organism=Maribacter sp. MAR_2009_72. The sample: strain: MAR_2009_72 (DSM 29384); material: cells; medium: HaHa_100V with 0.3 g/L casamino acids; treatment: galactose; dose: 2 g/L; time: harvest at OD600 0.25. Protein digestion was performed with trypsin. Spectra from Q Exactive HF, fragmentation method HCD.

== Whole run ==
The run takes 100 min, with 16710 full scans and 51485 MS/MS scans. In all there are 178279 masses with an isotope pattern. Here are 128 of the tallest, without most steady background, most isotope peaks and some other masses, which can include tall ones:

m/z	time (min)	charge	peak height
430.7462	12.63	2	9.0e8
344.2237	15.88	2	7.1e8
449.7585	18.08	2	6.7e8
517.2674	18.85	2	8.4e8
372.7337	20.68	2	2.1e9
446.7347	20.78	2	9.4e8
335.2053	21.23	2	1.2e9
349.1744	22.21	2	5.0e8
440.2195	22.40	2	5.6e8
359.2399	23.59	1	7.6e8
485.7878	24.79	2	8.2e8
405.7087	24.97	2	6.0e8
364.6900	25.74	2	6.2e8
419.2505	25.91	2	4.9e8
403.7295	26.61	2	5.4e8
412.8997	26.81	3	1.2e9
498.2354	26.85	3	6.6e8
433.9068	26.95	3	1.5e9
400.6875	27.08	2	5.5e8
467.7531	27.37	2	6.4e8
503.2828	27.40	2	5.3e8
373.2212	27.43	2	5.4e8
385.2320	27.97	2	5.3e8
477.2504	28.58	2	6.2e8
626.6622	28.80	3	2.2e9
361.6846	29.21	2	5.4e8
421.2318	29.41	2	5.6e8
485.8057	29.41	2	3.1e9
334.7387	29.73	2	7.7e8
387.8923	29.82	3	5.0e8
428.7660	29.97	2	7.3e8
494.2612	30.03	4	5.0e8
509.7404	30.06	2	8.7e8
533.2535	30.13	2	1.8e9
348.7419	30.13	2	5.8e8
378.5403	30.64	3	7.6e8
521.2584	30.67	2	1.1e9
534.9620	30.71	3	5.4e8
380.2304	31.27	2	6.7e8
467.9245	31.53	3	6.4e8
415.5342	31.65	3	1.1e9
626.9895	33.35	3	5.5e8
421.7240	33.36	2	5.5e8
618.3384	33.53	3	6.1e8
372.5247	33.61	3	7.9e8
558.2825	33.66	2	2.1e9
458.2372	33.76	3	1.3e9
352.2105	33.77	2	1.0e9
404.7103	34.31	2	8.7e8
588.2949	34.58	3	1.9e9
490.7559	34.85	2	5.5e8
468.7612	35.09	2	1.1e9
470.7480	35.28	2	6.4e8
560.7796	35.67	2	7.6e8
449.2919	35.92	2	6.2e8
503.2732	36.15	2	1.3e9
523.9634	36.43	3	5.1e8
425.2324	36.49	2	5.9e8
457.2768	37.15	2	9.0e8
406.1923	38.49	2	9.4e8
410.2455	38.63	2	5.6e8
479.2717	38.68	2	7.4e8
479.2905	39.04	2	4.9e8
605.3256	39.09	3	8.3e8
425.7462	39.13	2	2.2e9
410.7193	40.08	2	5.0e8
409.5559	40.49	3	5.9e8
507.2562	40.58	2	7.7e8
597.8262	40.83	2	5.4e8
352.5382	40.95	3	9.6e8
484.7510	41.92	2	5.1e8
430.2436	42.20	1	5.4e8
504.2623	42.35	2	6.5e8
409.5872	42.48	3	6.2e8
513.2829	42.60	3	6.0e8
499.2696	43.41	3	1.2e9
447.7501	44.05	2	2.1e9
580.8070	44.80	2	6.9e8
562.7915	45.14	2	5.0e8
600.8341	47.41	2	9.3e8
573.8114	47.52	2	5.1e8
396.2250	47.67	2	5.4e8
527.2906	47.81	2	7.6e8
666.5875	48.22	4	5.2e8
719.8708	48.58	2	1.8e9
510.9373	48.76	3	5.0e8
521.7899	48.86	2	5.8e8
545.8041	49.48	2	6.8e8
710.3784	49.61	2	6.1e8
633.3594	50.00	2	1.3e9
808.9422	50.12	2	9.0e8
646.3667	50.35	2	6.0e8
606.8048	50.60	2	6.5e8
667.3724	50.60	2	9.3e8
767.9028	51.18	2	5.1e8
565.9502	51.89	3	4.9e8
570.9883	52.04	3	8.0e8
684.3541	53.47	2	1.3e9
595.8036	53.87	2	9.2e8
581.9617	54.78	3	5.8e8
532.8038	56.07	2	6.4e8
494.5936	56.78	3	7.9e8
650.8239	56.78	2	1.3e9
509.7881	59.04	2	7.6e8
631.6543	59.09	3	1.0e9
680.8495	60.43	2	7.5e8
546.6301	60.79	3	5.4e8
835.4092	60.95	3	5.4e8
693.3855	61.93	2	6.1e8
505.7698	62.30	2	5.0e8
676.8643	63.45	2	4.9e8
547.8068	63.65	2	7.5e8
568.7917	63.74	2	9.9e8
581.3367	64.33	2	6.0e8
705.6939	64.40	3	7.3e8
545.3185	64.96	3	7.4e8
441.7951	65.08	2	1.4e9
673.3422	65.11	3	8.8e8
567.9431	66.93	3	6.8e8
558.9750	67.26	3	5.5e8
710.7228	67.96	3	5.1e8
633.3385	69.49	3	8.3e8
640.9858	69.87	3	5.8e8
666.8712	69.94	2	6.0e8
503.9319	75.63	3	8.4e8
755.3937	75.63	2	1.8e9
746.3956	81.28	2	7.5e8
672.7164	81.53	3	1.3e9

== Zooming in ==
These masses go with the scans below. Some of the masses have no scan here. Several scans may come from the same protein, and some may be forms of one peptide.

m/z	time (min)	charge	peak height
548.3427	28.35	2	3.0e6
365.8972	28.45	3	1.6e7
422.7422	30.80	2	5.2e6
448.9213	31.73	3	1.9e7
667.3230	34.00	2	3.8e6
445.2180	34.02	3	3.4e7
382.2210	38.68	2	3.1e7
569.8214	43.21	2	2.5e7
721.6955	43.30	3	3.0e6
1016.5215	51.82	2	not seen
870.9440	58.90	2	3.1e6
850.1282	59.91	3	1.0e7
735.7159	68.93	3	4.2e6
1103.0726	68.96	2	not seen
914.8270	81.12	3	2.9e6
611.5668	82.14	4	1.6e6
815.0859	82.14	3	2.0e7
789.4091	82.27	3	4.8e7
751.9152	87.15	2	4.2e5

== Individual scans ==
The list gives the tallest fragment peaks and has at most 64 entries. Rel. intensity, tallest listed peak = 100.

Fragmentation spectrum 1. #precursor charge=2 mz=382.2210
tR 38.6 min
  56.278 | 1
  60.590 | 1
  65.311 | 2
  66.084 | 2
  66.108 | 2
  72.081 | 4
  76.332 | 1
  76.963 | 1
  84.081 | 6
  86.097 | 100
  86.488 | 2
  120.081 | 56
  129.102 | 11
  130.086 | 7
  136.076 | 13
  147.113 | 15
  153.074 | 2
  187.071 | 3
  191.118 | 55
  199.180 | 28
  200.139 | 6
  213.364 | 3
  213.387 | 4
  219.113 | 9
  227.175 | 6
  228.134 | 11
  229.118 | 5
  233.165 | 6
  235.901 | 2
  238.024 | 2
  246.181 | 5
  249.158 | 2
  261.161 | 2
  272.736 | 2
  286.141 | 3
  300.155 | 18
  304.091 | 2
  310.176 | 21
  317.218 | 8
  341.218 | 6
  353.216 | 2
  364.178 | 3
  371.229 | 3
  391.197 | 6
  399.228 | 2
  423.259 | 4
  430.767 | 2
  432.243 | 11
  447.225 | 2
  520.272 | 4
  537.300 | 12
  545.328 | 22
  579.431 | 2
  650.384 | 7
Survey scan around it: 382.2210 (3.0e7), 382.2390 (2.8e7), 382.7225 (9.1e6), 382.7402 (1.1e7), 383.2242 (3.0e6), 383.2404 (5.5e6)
Potential peptides: {"AFIDAVK": 0.99}
From: Uroporphyrinogen decarboxylase (hemE, A0ABY0UWD2, Maribacter dokdonensis)
What each peak is: 86.097 [Imm-L/I]; 120.081 [Imm-F]; 191.118 [a2]; 545.328 [y5]; 300.155 [internal IDA]; 147.113 [y1]; 432.243 [y4]; 129.102 [y1-H2O]; 219.113 [b2]; 317.218 [y3]; 130.086 [y1-NH3]; 84.081 [Imm-K-NH3]; 233.165 [internal FI-CO]; 246.181 [y2]; 229.118 [internal ID]; 72.081 [Imm-V]; 286.141 [internal DAV]; 187.071 [internal DA]; 261.161 [internal FI]; 447.225 [b4]

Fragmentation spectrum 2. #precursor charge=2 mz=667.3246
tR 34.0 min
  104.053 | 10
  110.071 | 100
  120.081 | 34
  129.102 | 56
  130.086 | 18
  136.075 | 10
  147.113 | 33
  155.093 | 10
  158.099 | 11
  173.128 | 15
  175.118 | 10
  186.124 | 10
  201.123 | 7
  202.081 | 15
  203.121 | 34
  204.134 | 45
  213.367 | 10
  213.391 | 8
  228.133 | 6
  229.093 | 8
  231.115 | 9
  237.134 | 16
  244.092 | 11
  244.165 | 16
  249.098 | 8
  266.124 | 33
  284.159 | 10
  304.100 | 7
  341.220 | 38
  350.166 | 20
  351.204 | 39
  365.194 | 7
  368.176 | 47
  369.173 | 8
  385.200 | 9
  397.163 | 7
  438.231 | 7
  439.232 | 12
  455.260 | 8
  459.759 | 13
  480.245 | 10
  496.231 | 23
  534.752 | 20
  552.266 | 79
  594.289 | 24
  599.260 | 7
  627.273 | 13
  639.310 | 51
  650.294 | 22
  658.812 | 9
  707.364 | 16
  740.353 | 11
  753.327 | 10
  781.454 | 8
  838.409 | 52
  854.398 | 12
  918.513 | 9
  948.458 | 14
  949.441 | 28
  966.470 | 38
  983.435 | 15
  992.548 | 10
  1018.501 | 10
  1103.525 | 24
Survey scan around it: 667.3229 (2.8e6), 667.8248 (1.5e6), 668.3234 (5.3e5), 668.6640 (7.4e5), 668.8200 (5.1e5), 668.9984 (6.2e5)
Potential peptides: {"MVHQMINEFGK": 0.99}
From: Uroporphyrinogen decarboxylase (hemE, A0ABY0UWD2, Maribacter dokdonensis)
What each peak is: 110.071 [Imm-H]; 552.266 [y9²⁺]; 129.102 [y1-H2O]; 838.409 [y7]; 368.176 [b3]; 204.134 [y2]; 351.204 [y3]; 966.470 [y8]; 120.081 [Imm-F]; 203.121 [a2]; 147.113 [y1]; 266.124 [internal HQ]; 949.441 [y8-NH3]; 1103.525 [y9]; 594.289 [y5]; 496.231 [b4]; 350.166 [b3-H2O]; 130.086 [y1-NH3]; 237.134 [internal VH]; 707.364 [y6]; 983.435 [b8]; 948.458 [y8-H2O]; 627.273 [b5]; 854.398 [b7]; 740.353 [b6]; 244.092 [internal NE]; 104.053 [Imm-M]; 186.124 [y2-H2O]; 480.245 [y4]; 658.812 [prec-NH3²⁺]; 231.115 [b2]; 397.163 [internal HQM]; 365.194 [internal VHQ]; 228.133 [internal IN]

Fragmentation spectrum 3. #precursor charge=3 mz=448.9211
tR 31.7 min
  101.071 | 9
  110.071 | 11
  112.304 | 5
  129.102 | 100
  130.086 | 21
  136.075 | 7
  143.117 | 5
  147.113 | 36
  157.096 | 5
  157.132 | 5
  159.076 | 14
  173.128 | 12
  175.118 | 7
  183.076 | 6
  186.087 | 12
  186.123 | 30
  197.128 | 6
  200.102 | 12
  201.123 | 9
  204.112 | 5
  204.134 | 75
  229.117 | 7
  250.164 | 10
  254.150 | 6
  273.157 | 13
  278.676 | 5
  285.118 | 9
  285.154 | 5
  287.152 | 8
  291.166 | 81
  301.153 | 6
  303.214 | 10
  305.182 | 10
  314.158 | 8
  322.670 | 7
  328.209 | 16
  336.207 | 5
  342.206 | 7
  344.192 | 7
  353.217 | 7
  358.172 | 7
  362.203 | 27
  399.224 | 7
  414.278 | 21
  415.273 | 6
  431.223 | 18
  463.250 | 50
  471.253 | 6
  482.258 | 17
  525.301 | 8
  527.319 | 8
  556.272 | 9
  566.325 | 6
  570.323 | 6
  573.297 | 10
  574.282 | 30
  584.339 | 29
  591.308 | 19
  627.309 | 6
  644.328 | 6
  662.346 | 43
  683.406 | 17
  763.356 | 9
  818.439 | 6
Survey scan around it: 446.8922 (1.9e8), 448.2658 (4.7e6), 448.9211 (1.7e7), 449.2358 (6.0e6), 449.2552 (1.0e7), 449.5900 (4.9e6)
Potential peptides: {"GKDLLGVAQTGTGK": 0.99}
From: DEAD-box ATP-dependent RNA helicase RhpA (SAMN05192540_3550, A0A1H4TR41, Maribacter dokdonensis)
What each peak is: 129.102 [y1-H2O]; 204.134 [y2]; 463.250 [y5]; 662.346 [y7]; 147.113 [y1]; 574.282 [y6-NH3]; 186.123 [b2]; 584.339 [b6]; 362.203 [y4]; 130.086 [y1-NH3]; 591.308 [y6]; 683.406 [b7]; 159.076 [internal TG]; 273.157 [a3]; 200.102 [internal AQ]; 305.182 [y3]; 573.297 [y6-H2O]; 201.123 [internal DL-CO]; 101.071 [Imm-Q]; 287.152 [y6-H2O²⁺]; 527.319 [b5]; 322.670 [y7-H2O²⁺]; 342.206 [b7²⁺]; 358.172 [internal AQTG]; 344.192 [y4-H2O]; 399.224 [internal DLLG]; 229.117 [internal DL]; 301.153 [b3]; 566.325 [b6-H2O]; 818.439 [y9]; 157.096 [internal GV]

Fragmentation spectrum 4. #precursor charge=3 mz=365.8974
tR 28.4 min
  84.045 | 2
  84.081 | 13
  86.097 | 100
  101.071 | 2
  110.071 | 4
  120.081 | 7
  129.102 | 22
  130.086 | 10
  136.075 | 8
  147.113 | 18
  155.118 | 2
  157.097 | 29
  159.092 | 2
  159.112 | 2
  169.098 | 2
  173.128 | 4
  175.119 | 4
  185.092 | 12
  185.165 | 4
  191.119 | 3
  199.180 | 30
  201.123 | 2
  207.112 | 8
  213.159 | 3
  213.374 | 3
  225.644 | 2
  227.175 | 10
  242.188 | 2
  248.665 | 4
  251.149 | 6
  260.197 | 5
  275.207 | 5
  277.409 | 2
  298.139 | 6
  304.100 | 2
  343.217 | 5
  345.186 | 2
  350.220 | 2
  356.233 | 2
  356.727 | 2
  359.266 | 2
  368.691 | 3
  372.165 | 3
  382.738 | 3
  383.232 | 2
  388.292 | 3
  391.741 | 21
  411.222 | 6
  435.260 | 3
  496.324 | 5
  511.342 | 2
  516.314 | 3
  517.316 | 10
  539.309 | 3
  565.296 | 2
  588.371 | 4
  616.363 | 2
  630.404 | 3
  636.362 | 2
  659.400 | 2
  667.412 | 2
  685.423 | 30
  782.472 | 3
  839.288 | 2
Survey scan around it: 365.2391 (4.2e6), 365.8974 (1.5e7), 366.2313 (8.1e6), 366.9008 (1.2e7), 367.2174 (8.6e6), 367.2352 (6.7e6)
Potential peptides: {"LLSPPAEIKK": 0.99}
From: Uroporphyrinogen decarboxylase (hemE, A0ABY0UWD2, Maribacter dokdonensis)
What each peak is: 86.097 [Imm-L/I]; 199.180 [a2]; 685.423 [y6]; 157.097 [internal SP-CO]; 129.102 [y1-H2O]; 391.741 [y7²⁺]; 147.113 [y1]; 84.081 [Imm-K-NH3]; 185.092 [internal SP]; 227.175 [b2]; 130.086 [y1-NH3]; 411.222 [internal PAEI]; 298.139 [internal PAE]; 343.217 [y6²⁺]; 275.207 [y2]; 588.371 [y5]; 173.128 [internal LS-CO]; 435.260 [y8²⁺]; 782.472 [y7]; 388.292 [y3]; 382.738 [y7-H2O²⁺]; 201.123 [internal LS]; 242.188 [internal IK]; 383.232 [y7-NH3²⁺]; 84.045 [Imm-E-H2O]; 667.412 [y6-H2O]; 169.098 [internal PA]

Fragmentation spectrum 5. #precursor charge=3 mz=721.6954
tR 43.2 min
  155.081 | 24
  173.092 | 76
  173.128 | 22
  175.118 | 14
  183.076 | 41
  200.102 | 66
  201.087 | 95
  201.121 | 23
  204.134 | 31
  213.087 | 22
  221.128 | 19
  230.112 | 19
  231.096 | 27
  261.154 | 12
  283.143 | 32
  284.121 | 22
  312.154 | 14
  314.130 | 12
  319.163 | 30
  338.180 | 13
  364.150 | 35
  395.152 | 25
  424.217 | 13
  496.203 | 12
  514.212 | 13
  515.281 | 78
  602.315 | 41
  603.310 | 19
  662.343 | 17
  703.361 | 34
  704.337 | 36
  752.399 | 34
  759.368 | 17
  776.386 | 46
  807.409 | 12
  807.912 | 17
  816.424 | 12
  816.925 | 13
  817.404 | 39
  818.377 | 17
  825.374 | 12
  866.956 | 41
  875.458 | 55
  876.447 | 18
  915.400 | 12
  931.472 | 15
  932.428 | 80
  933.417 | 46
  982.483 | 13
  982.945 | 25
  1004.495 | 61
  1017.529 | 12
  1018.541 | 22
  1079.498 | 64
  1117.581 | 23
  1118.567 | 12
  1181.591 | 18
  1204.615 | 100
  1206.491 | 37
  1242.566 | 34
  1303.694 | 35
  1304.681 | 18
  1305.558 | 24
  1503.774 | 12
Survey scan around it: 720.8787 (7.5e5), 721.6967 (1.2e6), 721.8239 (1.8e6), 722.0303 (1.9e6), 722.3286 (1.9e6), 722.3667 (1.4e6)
Potential peptides: {"EATETQSLVSLEVNSNEGKK": 0.99}
What each peak is: 1204.615 [y11]; 201.087 [b2]; 173.092 [a2]; 1004.495 [y9]; 875.458 [y8]; 776.386 [y7]; 183.076 [b2-H2O]; 866.956 [y16²⁺]; 1303.694 [y12]; 752.399 [y14²⁺]; 1117.581 [y10]; 284.121 [b3-H2O]; 662.343 [y6]; 759.368 [y7-NH3]; 807.912 [y15-NH3²⁺]; 931.472 [y17²⁺]; 514.212 [b5-H2O]; 816.925 [y15²⁺ iso1]; 1503.774 [y14]; 816.424 [y15²⁺]; 1017.529 [y19²⁺]

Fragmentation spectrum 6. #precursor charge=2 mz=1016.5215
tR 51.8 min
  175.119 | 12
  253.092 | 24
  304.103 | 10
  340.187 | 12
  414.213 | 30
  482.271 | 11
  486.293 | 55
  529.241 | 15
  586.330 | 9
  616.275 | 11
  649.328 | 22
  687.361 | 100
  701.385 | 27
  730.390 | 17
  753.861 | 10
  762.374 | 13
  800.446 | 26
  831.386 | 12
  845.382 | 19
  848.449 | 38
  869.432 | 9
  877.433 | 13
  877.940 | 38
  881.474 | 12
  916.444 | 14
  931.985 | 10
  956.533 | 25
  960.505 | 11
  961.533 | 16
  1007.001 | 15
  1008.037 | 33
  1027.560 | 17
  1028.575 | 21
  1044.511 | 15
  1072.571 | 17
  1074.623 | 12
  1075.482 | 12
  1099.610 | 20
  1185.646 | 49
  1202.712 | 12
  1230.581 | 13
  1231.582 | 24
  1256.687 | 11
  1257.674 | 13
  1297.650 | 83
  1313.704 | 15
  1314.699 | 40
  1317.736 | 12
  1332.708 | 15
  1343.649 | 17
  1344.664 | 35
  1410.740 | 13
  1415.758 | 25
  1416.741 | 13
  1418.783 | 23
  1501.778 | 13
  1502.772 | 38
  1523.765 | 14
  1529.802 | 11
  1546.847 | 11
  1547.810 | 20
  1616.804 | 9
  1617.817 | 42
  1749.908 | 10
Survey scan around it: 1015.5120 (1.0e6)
Potential peptides: not identified
Seems to contain ions of: LGTSQQTDKLIFGGTPLEK (2+, m/z 1017.05): 486.293 [y4]; 701.385 [y7]; 831.386 [b8]; 848.449 [y8]; 961.533 [y9]; 1074.623 [y10]; 1185.646 [b11]; 1202.712 [y11]; 1317.736 [y12]; 1332.708 [b12]; 1418.783 [y13]; 1546.847 [y14]; 1547.810 [b15]

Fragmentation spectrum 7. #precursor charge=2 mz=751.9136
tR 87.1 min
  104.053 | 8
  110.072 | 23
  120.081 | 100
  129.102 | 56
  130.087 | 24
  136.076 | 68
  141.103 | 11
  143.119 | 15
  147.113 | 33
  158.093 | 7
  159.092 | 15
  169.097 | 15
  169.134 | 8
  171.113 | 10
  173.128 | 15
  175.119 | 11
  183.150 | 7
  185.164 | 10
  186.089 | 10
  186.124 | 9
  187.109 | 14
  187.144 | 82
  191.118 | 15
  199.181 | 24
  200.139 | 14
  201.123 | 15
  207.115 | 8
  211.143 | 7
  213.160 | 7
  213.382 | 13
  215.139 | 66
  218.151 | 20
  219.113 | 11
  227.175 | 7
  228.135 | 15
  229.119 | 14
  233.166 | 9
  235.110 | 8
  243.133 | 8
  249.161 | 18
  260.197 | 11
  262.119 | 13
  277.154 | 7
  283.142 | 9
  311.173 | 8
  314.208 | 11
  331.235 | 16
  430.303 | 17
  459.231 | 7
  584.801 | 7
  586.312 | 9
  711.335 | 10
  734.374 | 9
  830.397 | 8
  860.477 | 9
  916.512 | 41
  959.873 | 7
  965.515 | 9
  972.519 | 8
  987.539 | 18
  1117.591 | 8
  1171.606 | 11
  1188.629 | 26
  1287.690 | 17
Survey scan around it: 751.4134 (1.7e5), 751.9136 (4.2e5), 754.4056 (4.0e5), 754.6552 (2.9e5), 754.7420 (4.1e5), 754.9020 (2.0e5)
Potential peptides: unknown

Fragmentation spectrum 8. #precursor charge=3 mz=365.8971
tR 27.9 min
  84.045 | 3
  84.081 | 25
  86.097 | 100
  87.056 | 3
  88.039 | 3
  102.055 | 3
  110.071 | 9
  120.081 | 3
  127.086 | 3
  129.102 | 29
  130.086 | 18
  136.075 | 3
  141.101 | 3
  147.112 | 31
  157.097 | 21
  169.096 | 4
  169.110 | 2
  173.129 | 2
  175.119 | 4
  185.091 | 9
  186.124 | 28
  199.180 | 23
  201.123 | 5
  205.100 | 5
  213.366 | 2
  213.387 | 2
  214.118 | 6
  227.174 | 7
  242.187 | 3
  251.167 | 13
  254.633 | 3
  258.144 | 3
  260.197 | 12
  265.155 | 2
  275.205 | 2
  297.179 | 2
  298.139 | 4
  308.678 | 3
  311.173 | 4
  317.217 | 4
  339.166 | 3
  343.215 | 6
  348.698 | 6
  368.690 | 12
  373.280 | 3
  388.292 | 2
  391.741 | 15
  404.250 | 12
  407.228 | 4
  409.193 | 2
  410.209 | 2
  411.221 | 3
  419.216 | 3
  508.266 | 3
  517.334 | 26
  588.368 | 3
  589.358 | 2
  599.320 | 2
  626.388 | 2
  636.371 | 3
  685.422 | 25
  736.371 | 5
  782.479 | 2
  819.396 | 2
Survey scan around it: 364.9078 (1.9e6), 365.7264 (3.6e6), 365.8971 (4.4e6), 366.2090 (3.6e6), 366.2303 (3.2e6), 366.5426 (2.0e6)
Same precursor as scan 4. Shared peaks include that scan's y1, y2, y3, y5, y6, y6²⁺, y7 and y7²⁺.
Potential peptides: {"LLSPPAEIKK": 0.99}
From: Uroporphyrinogen decarboxylase (hemE, A0ABY0UWD2, Maribacter dokdonensis)
What each peak is: 86.097 [Imm-L/I]; 147.112 [y1]; 129.102 [y1-H2O]; 517.334 [y4]; 84.081 [Imm-K-NH3]; 685.422 [y6]; 199.180 [a2]; 157.097 [internal SP-CO]; 130.086 [y1-NH3]; 391.741 [y7²⁺]; 185.091 [internal SP]; 227.174 [b2]; 343.215 [y6²⁺]; 201.123 [internal LS]; 298.139 [internal PAE]; 169.096 [internal PA]; 411.221 [internal PAEI]; 102.055 [Imm-E]; 141.101 [internal PA-CO]; 636.371 [internal PPAEIK]; 242.187 [internal IK]; 588.368 [y5]; 84.045 [Imm-E-H2O]; 388.292 [y3]; 173.129 [internal LS-CO]; 275.205 [y2]; 782.479 [y7]

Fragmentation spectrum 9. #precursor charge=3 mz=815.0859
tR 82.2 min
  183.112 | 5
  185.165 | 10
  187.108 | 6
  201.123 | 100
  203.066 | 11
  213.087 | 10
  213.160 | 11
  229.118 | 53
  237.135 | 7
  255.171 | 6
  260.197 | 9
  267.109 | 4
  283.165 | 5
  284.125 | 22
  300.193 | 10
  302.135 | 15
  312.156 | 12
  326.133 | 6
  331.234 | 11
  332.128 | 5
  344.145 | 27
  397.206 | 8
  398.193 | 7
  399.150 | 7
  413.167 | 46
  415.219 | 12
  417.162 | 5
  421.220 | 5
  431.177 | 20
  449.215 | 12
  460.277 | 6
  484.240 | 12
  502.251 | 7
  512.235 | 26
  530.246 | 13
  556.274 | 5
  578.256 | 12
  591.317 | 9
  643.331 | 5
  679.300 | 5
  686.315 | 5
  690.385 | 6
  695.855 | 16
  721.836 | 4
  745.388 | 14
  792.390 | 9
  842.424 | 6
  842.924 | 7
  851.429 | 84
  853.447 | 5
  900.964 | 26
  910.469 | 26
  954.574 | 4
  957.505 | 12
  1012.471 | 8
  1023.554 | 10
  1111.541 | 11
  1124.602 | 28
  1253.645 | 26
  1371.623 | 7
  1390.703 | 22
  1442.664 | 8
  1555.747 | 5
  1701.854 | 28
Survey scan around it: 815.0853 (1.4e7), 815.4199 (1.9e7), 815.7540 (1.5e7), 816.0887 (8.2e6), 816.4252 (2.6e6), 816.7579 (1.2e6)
Potential peptides: {"DLDSVIVPDVHETLGYVMEAIK": 0.99}
From: Uroporphyrinogen decarboxylase (hemE, A0ABY0UWD2, Maribacter dokdonensis)
What each peak is: 201.123 [a2]; 851.429 [y15²⁺]; 229.118 [b2]; 413.167 [b4-H2O]; 1124.602 [y10]; 1701.854 [y15]; 344.145 [b3]; 512.235 [b5-H2O]; 1253.645 [y11]; 900.964 [y16²⁺]; 910.469 [y8]; 1390.703 [y12]; 284.125 [internal DSV-H2O]; 431.177 [b4]; 695.855 [y12²⁺]; 302.135 [internal DSV]; 745.388 [y13²⁺]; 530.246 [b5]; 578.256 [internal PDVHE]; 312.156 [internal VPD]; 957.505 [y17²⁺]; 415.219 [internal LDSV]; 449.215 [internal PDVH]; 203.066 [internal DS]; 331.234 [y3]; 213.160 [internal VI]; 185.165 [internal VI-CO]; 213.087 [internal PD]; 1023.554 [y9]; 300.193 [internal SVI]; 260.197 [y2]; 591.317 [y5]; 842.924 [y15-NH3²⁺]; 237.135 [internal VH]; 502.251 [a5]; 460.277 [y4]; 690.385 [y6]; 842.424 [y15-H2O²⁺]; 187.108 [internal SV]; 326.133 [b3-H2O]; 332.128 [internal MEA]; 679.300 [internal PDVHET]; 643.331 [b6]; 853.447 [y7]; 267.109 [internal HE]

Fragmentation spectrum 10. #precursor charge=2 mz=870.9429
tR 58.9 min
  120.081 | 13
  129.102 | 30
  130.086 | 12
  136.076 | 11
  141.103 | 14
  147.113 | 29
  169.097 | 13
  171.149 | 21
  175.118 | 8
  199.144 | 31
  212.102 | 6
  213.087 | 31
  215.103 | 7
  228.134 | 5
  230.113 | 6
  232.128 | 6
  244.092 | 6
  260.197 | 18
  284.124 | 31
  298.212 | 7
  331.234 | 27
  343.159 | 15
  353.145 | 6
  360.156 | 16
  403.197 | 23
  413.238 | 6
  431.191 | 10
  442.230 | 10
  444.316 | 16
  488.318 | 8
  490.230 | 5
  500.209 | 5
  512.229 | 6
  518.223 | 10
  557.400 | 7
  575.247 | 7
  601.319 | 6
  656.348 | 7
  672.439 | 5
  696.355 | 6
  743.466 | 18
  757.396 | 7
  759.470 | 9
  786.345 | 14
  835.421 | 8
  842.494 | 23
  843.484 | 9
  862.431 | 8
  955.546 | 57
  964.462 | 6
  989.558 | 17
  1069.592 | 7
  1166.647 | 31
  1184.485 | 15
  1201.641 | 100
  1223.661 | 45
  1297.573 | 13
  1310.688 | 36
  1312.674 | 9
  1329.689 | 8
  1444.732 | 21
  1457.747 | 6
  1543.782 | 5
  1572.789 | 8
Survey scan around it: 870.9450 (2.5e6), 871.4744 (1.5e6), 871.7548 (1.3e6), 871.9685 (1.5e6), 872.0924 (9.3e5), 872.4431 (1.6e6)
Potential peptides: {"APDFSGPNPDGEIIALK": 0.99}
What each peak is: 955.546 [y9]; 1223.661 [y12]; 1310.688 [y13]; 1166.647 [y11]; 213.087 [internal PD]; 284.124 [b3]; 129.102 [y1-H2O]; 147.113 [y1]; 331.234 [y3]; 403.197 [a4]; 743.466 [y7]; 260.197 [y2]; 360.156 [internal PDF]; 444.316 [y4]; 1184.485 [b12]; 786.345 [b8]; 141.103 [a2]; 120.081 [Imm-F]; 1297.573 [b13]; 169.097 [b2]; 130.086 [y1-NH3]; 431.191 [b4]; 518.223 [b5]; 1572.789 [y15]; 835.421 [y16²⁺]; 862.431 [prec-NH3²⁺]; 1069.592 [y10]; 298.212 [internal IIA]; 575.247 [b6]; 557.400 [y5]; 413.238 [internal GEII]; 212.102 [internal PN]; 1457.747 [y14]; 500.209 [b5-H2O]; 490.230 [a5]

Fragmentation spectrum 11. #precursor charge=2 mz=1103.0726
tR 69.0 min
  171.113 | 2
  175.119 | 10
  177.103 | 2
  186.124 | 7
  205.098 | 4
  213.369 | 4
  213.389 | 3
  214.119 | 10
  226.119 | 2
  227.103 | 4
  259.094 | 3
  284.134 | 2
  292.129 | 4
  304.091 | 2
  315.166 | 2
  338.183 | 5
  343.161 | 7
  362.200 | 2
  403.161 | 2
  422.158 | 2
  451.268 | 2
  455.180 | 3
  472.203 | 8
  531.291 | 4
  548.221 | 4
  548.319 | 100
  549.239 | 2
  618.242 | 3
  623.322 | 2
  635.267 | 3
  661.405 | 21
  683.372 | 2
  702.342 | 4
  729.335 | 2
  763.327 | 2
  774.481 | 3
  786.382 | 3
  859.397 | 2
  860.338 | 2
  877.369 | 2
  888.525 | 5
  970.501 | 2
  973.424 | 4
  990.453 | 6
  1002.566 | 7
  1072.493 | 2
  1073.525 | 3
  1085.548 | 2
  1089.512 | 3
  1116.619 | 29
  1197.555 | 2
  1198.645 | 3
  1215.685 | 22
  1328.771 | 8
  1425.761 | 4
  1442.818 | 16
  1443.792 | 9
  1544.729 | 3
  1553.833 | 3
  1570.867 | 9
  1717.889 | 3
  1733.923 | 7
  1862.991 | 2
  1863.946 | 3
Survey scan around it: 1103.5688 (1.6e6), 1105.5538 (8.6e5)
Potential peptides: {"NVEEYQNLVNNNIIPLYR": 0.99}
What each peak is: 548.319 [y4]; 1116.619 [y9]; 1215.685 [y10]; 661.405 [y5]; 1442.818 [y12]; 214.119 [b2]; 175.119 [y1]; 1570.867 [y13]; 472.203 [b4]; 1328.771 [y11]; 1733.923 [y14]; 343.161 [b3]; 186.124 [a2]; 1002.566 [y8]; 990.453 [b8]; 888.525 [y7]; 338.183 [y2]; 531.291 [y4-NH3]; 973.424 [b8-NH3]; 292.129 [internal YQ]; 774.481 [y6]; 1553.833 [y13-NH3]; 1089.512 [b9]; 259.094 [internal EE]; 635.267 [b5]; 618.242 [b5-NH3]; 1198.645 [y10-NH3]; 455.180 [b4-NH3]; 1544.729 [b13]; 860.338 [b7-NH3]; 451.268 [y3]; 1862.991 [y15]; 877.369 [b7]; 763.327 [b6]; 315.166 [a3]; 1072.493 [b9-NH3]; 422.158 [internal EEY]

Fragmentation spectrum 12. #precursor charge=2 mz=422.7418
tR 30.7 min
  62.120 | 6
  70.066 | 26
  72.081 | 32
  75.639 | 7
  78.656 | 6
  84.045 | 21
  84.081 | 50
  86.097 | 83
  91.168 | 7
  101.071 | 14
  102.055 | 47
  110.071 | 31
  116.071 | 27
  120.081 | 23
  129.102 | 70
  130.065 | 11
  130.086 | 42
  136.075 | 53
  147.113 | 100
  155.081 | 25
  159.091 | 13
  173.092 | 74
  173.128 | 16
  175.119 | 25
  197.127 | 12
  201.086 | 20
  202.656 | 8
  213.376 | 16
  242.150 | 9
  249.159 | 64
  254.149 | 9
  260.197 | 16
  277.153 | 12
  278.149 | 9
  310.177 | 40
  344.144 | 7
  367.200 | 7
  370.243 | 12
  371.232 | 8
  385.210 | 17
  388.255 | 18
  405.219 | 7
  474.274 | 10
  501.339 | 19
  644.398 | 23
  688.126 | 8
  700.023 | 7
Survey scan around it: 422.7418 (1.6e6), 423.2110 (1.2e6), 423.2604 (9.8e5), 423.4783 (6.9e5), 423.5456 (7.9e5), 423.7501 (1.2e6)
Potential peptides: unassigned

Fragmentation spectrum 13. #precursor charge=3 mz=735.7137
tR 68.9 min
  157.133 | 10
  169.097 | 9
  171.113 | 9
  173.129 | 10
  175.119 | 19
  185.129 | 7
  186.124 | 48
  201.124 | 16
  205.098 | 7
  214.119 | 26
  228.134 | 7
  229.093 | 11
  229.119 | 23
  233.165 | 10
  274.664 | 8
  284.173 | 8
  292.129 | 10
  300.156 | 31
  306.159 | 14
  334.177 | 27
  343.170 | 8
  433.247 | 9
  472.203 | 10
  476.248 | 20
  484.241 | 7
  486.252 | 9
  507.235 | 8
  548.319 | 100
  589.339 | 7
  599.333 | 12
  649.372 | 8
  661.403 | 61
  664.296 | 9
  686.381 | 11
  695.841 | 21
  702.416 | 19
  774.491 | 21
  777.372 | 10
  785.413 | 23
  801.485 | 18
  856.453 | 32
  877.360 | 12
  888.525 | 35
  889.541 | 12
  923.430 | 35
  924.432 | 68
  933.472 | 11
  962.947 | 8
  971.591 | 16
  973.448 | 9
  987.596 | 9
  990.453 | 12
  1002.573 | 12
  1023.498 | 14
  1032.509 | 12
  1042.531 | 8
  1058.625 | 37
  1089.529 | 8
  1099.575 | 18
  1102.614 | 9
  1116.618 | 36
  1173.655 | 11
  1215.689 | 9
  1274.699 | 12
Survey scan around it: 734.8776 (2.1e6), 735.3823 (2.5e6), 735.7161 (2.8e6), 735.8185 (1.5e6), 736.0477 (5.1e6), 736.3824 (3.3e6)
The same neutral mass as scan 11, at another charge and at about the same time. The peaks in common include scan 11's y1, y4, y5, y6, y7, y8, y9 and y10.
Potential peptides: {"NVEEYQNLVNNNIIPLYR": 0.99}
What each peak is: 548.319 [y4]; 661.403 [y5]; 186.124 [a2]; 1116.618 [y9]; 888.525 [y7]; 214.119 [b2]; 774.491 [y6]; 175.119 [y1]; 877.360 [b7]; 1002.573 [y8]; 990.453 [b8]; 472.203 [b4]; 1215.689 [y10]; 1089.529 [b9]; 274.664 [y4²⁺]

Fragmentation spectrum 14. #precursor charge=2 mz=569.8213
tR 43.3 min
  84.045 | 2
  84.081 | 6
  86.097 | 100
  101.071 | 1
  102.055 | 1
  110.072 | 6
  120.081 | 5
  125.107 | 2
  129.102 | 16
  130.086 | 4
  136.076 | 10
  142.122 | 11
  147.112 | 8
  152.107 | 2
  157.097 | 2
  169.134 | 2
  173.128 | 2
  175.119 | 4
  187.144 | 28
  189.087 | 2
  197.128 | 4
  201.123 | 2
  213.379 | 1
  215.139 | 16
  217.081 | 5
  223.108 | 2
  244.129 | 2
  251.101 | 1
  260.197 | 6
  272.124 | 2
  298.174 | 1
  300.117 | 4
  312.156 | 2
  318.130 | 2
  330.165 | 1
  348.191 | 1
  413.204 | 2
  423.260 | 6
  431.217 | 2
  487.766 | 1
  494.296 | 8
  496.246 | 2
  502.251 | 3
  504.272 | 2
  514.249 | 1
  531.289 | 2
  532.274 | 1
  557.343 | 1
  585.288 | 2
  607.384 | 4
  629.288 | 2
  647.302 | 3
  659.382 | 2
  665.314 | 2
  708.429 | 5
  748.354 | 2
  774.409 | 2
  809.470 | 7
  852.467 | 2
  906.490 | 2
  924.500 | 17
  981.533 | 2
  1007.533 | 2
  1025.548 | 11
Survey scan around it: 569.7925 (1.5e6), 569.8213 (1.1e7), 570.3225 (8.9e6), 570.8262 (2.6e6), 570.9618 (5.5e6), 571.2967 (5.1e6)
Potential peptides: {"ITDTTIAYLK": 0.99}
From: Uroporphyrinogen decarboxylase (hemE, A0ABY0UWD2, Maribacter dokdonensis)
What each peak is: 86.097 [Imm-L/I]; 187.144 [a2]; 924.500 [y8]; 129.102 [y1-H2O]; 215.139 [b2]; 1025.548 [y9]; 136.076 [Imm-Y]; 147.112 [y1]; 494.296 [y4]; 809.470 [y7]; 423.260 [y3]; 84.081 [Imm-K-NH3]; 260.197 [y2]; 708.429 [y6]; 217.081 [internal TD]; 300.117 [internal TDT-H2O]; 197.128 [b2-H2O]; 607.384 [y5]; 130.086 [y1-NH3]; 431.217 [b4]; 312.156 [b3-H2O]; 413.204 [b4-H2O]; 1007.533 [y9-H2O]; 318.130 [internal TDT]; 504.272 [y9-H2O²⁺]; 906.490 [y8-H2O]; 189.087 [internal TD-CO]; 514.249 [b5-H2O]; 348.191 [internal IAY]; 330.165 [b3]

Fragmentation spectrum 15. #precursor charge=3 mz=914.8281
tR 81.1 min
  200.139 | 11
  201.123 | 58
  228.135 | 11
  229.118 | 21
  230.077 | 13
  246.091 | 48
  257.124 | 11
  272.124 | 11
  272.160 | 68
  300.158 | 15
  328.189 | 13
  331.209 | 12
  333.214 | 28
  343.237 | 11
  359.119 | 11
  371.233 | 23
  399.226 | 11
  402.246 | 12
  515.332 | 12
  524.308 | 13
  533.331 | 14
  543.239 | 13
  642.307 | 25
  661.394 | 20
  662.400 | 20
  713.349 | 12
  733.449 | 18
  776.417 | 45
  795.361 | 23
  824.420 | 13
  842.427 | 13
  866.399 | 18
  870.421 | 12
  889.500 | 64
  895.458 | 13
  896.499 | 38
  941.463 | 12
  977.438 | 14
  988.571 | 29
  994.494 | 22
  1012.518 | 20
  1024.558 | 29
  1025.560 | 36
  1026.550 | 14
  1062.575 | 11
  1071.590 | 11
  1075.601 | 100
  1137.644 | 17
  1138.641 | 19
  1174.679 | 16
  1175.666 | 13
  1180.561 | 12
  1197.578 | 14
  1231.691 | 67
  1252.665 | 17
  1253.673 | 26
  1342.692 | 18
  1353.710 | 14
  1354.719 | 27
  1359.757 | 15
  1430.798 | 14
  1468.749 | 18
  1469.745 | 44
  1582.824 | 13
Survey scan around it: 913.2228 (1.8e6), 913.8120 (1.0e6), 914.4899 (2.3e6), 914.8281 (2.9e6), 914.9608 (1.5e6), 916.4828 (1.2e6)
Potential peptides: {"SIAVN(deam)GADIAVLDAAQGVSVLDQSLSVK selected as M+1": 0.90}
What each peak is: 1075.601 [y10]; 272.160 [b3]; 1231.691 [y12]; 889.500 [y8]; 201.123 [b2]; 776.417 [y7]; 988.571 [y9]; 333.214 [y3]; 371.233 [b4]; 229.118 [internal DI]; 662.400 [y6 iso1]; 661.394 [y6]; 1174.679 [y11]; 1359.757 [y13]; 300.158 [internal ADI]; 1430.798 [y14]; 533.331 [y5]; 824.420 [b9-H2O]; 895.458 [b10-H2O]; 328.189 [internal VLD]; 842.427 [b9]; 399.226 [internal IAVN(deam)]; 257.124 [internal AQG]; 272.124 [internal VN(deam)G]; 343.237 [a4]; 359.119 [internal N(deam)GAD]

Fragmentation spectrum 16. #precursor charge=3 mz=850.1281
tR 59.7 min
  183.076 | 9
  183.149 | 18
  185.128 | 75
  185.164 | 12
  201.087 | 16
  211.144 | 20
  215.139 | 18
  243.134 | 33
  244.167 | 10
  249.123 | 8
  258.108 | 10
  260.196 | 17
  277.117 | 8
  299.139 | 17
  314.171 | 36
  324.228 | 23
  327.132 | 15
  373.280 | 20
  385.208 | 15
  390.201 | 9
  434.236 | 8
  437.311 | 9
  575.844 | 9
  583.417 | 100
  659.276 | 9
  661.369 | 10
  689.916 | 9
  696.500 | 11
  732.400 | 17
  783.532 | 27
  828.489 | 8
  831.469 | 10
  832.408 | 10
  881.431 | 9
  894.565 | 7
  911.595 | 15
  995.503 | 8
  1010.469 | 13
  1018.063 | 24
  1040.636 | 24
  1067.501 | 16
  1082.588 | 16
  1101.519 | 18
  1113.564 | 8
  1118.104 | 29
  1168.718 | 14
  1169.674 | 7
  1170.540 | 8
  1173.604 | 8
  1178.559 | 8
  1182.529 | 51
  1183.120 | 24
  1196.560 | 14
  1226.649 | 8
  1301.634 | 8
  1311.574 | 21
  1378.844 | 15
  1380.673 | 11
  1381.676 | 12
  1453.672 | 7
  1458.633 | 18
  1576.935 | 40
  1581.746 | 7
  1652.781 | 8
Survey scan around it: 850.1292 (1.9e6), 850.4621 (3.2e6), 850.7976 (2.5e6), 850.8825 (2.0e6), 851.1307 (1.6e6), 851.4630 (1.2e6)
Potential peptides: {"ALEAEGYTHPTPIQEQSIPILLK": 0.99}
From: DEAD-box ATP-dependent RNA helicase RhpA (SAMN05192540_3550, A0A1H4TR41, Maribacter dokdonensis)
What each peak is: 583.417 [y5]; 185.128 [b2]; 1576.935 [y14]; 314.171 [b3]; 243.134 [internal LE]; 1118.104 [y20²⁺]; 783.532 [y7]; 1040.636 [y9]; 1018.063 [y18²⁺]; 324.228 [internal IPI]; 211.144 [internal PI]; 373.280 [y3]; 183.149 [internal PI-CO]; 215.139 [internal LE-CO]; 260.196 [y2]; 201.087 [internal EA]; 1082.588 [y19²⁺]; 911.595 [y8]; 385.208 [b4]; 1381.676 [b13 iso1]; 696.500 [y6]; 1380.673 [b13]; 258.108 [internal QE]; 689.916 [y12²⁺]; 183.076 [internal EA-H2O]; 575.844 [y10-H2O²⁺]; 437.311 [internal IPIL]; 1170.540 [b11]; 894.565 [y8-NH3]

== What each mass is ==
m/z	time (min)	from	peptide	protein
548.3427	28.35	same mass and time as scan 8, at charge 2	LLSPPAEIKK	hemE
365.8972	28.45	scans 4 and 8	LLSPPAEIKK	hemE
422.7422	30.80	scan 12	not assigned	-
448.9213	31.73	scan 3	GKDLLGVAQTGTGK	DEAD-box ATP-dependent RNA helicase RhpA (A0A1H4TR41)
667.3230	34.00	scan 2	MVHQMINEFGK	hemE
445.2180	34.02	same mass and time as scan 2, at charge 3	MVHQMINEFGK	hemE
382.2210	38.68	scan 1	AFIDAVK	hemE
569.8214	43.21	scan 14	ITDTTIAYLK	hemE
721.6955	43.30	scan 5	EATETQSLVSLEVNSNEGKK	-
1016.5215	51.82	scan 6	not assigned	-
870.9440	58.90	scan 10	APDFSGPNPDGEIIALK	-
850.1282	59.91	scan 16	ALEAEGYTHPTPIQEQSIPILLK	DEAD-box ATP-dependent RNA helicase RhpA (A0A1H4TR41)
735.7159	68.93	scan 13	NVEEYQNLVNNNIIPLYR	-
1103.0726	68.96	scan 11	NVEEYQNLVNNNIIPLYR	-
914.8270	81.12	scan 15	SIAVN(deam)GADIAVLDAAQGVSVLDQSLSVK selected as M+1	-
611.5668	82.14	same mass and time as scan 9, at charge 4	DLDSVIVPDVHETLGYVMEAIK	hemE
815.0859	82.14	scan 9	DLDSVIVPDVHETLGYVMEAIK	hemE
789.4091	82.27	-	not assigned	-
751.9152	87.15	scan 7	not assigned	-

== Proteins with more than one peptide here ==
- Scans 1, 2, 4, 8, 9 and 14: 5 peptides of Uroporphyrinogen decarboxylase (hemE, A0ABY0UWD2, Maribacter dokdonensis). These scans cover residues 106-127, 183-192, 290-310 and 332-338 of its 343 residues.
- Scans 3 and 16: 2 peptides of DEAD-box ATP-dependent RNA helicase RhpA (SAMN05192540_3550, A0A1H4TR41, Maribacter dokdonensis). These scans cover residues 15-51 of its 435 residues.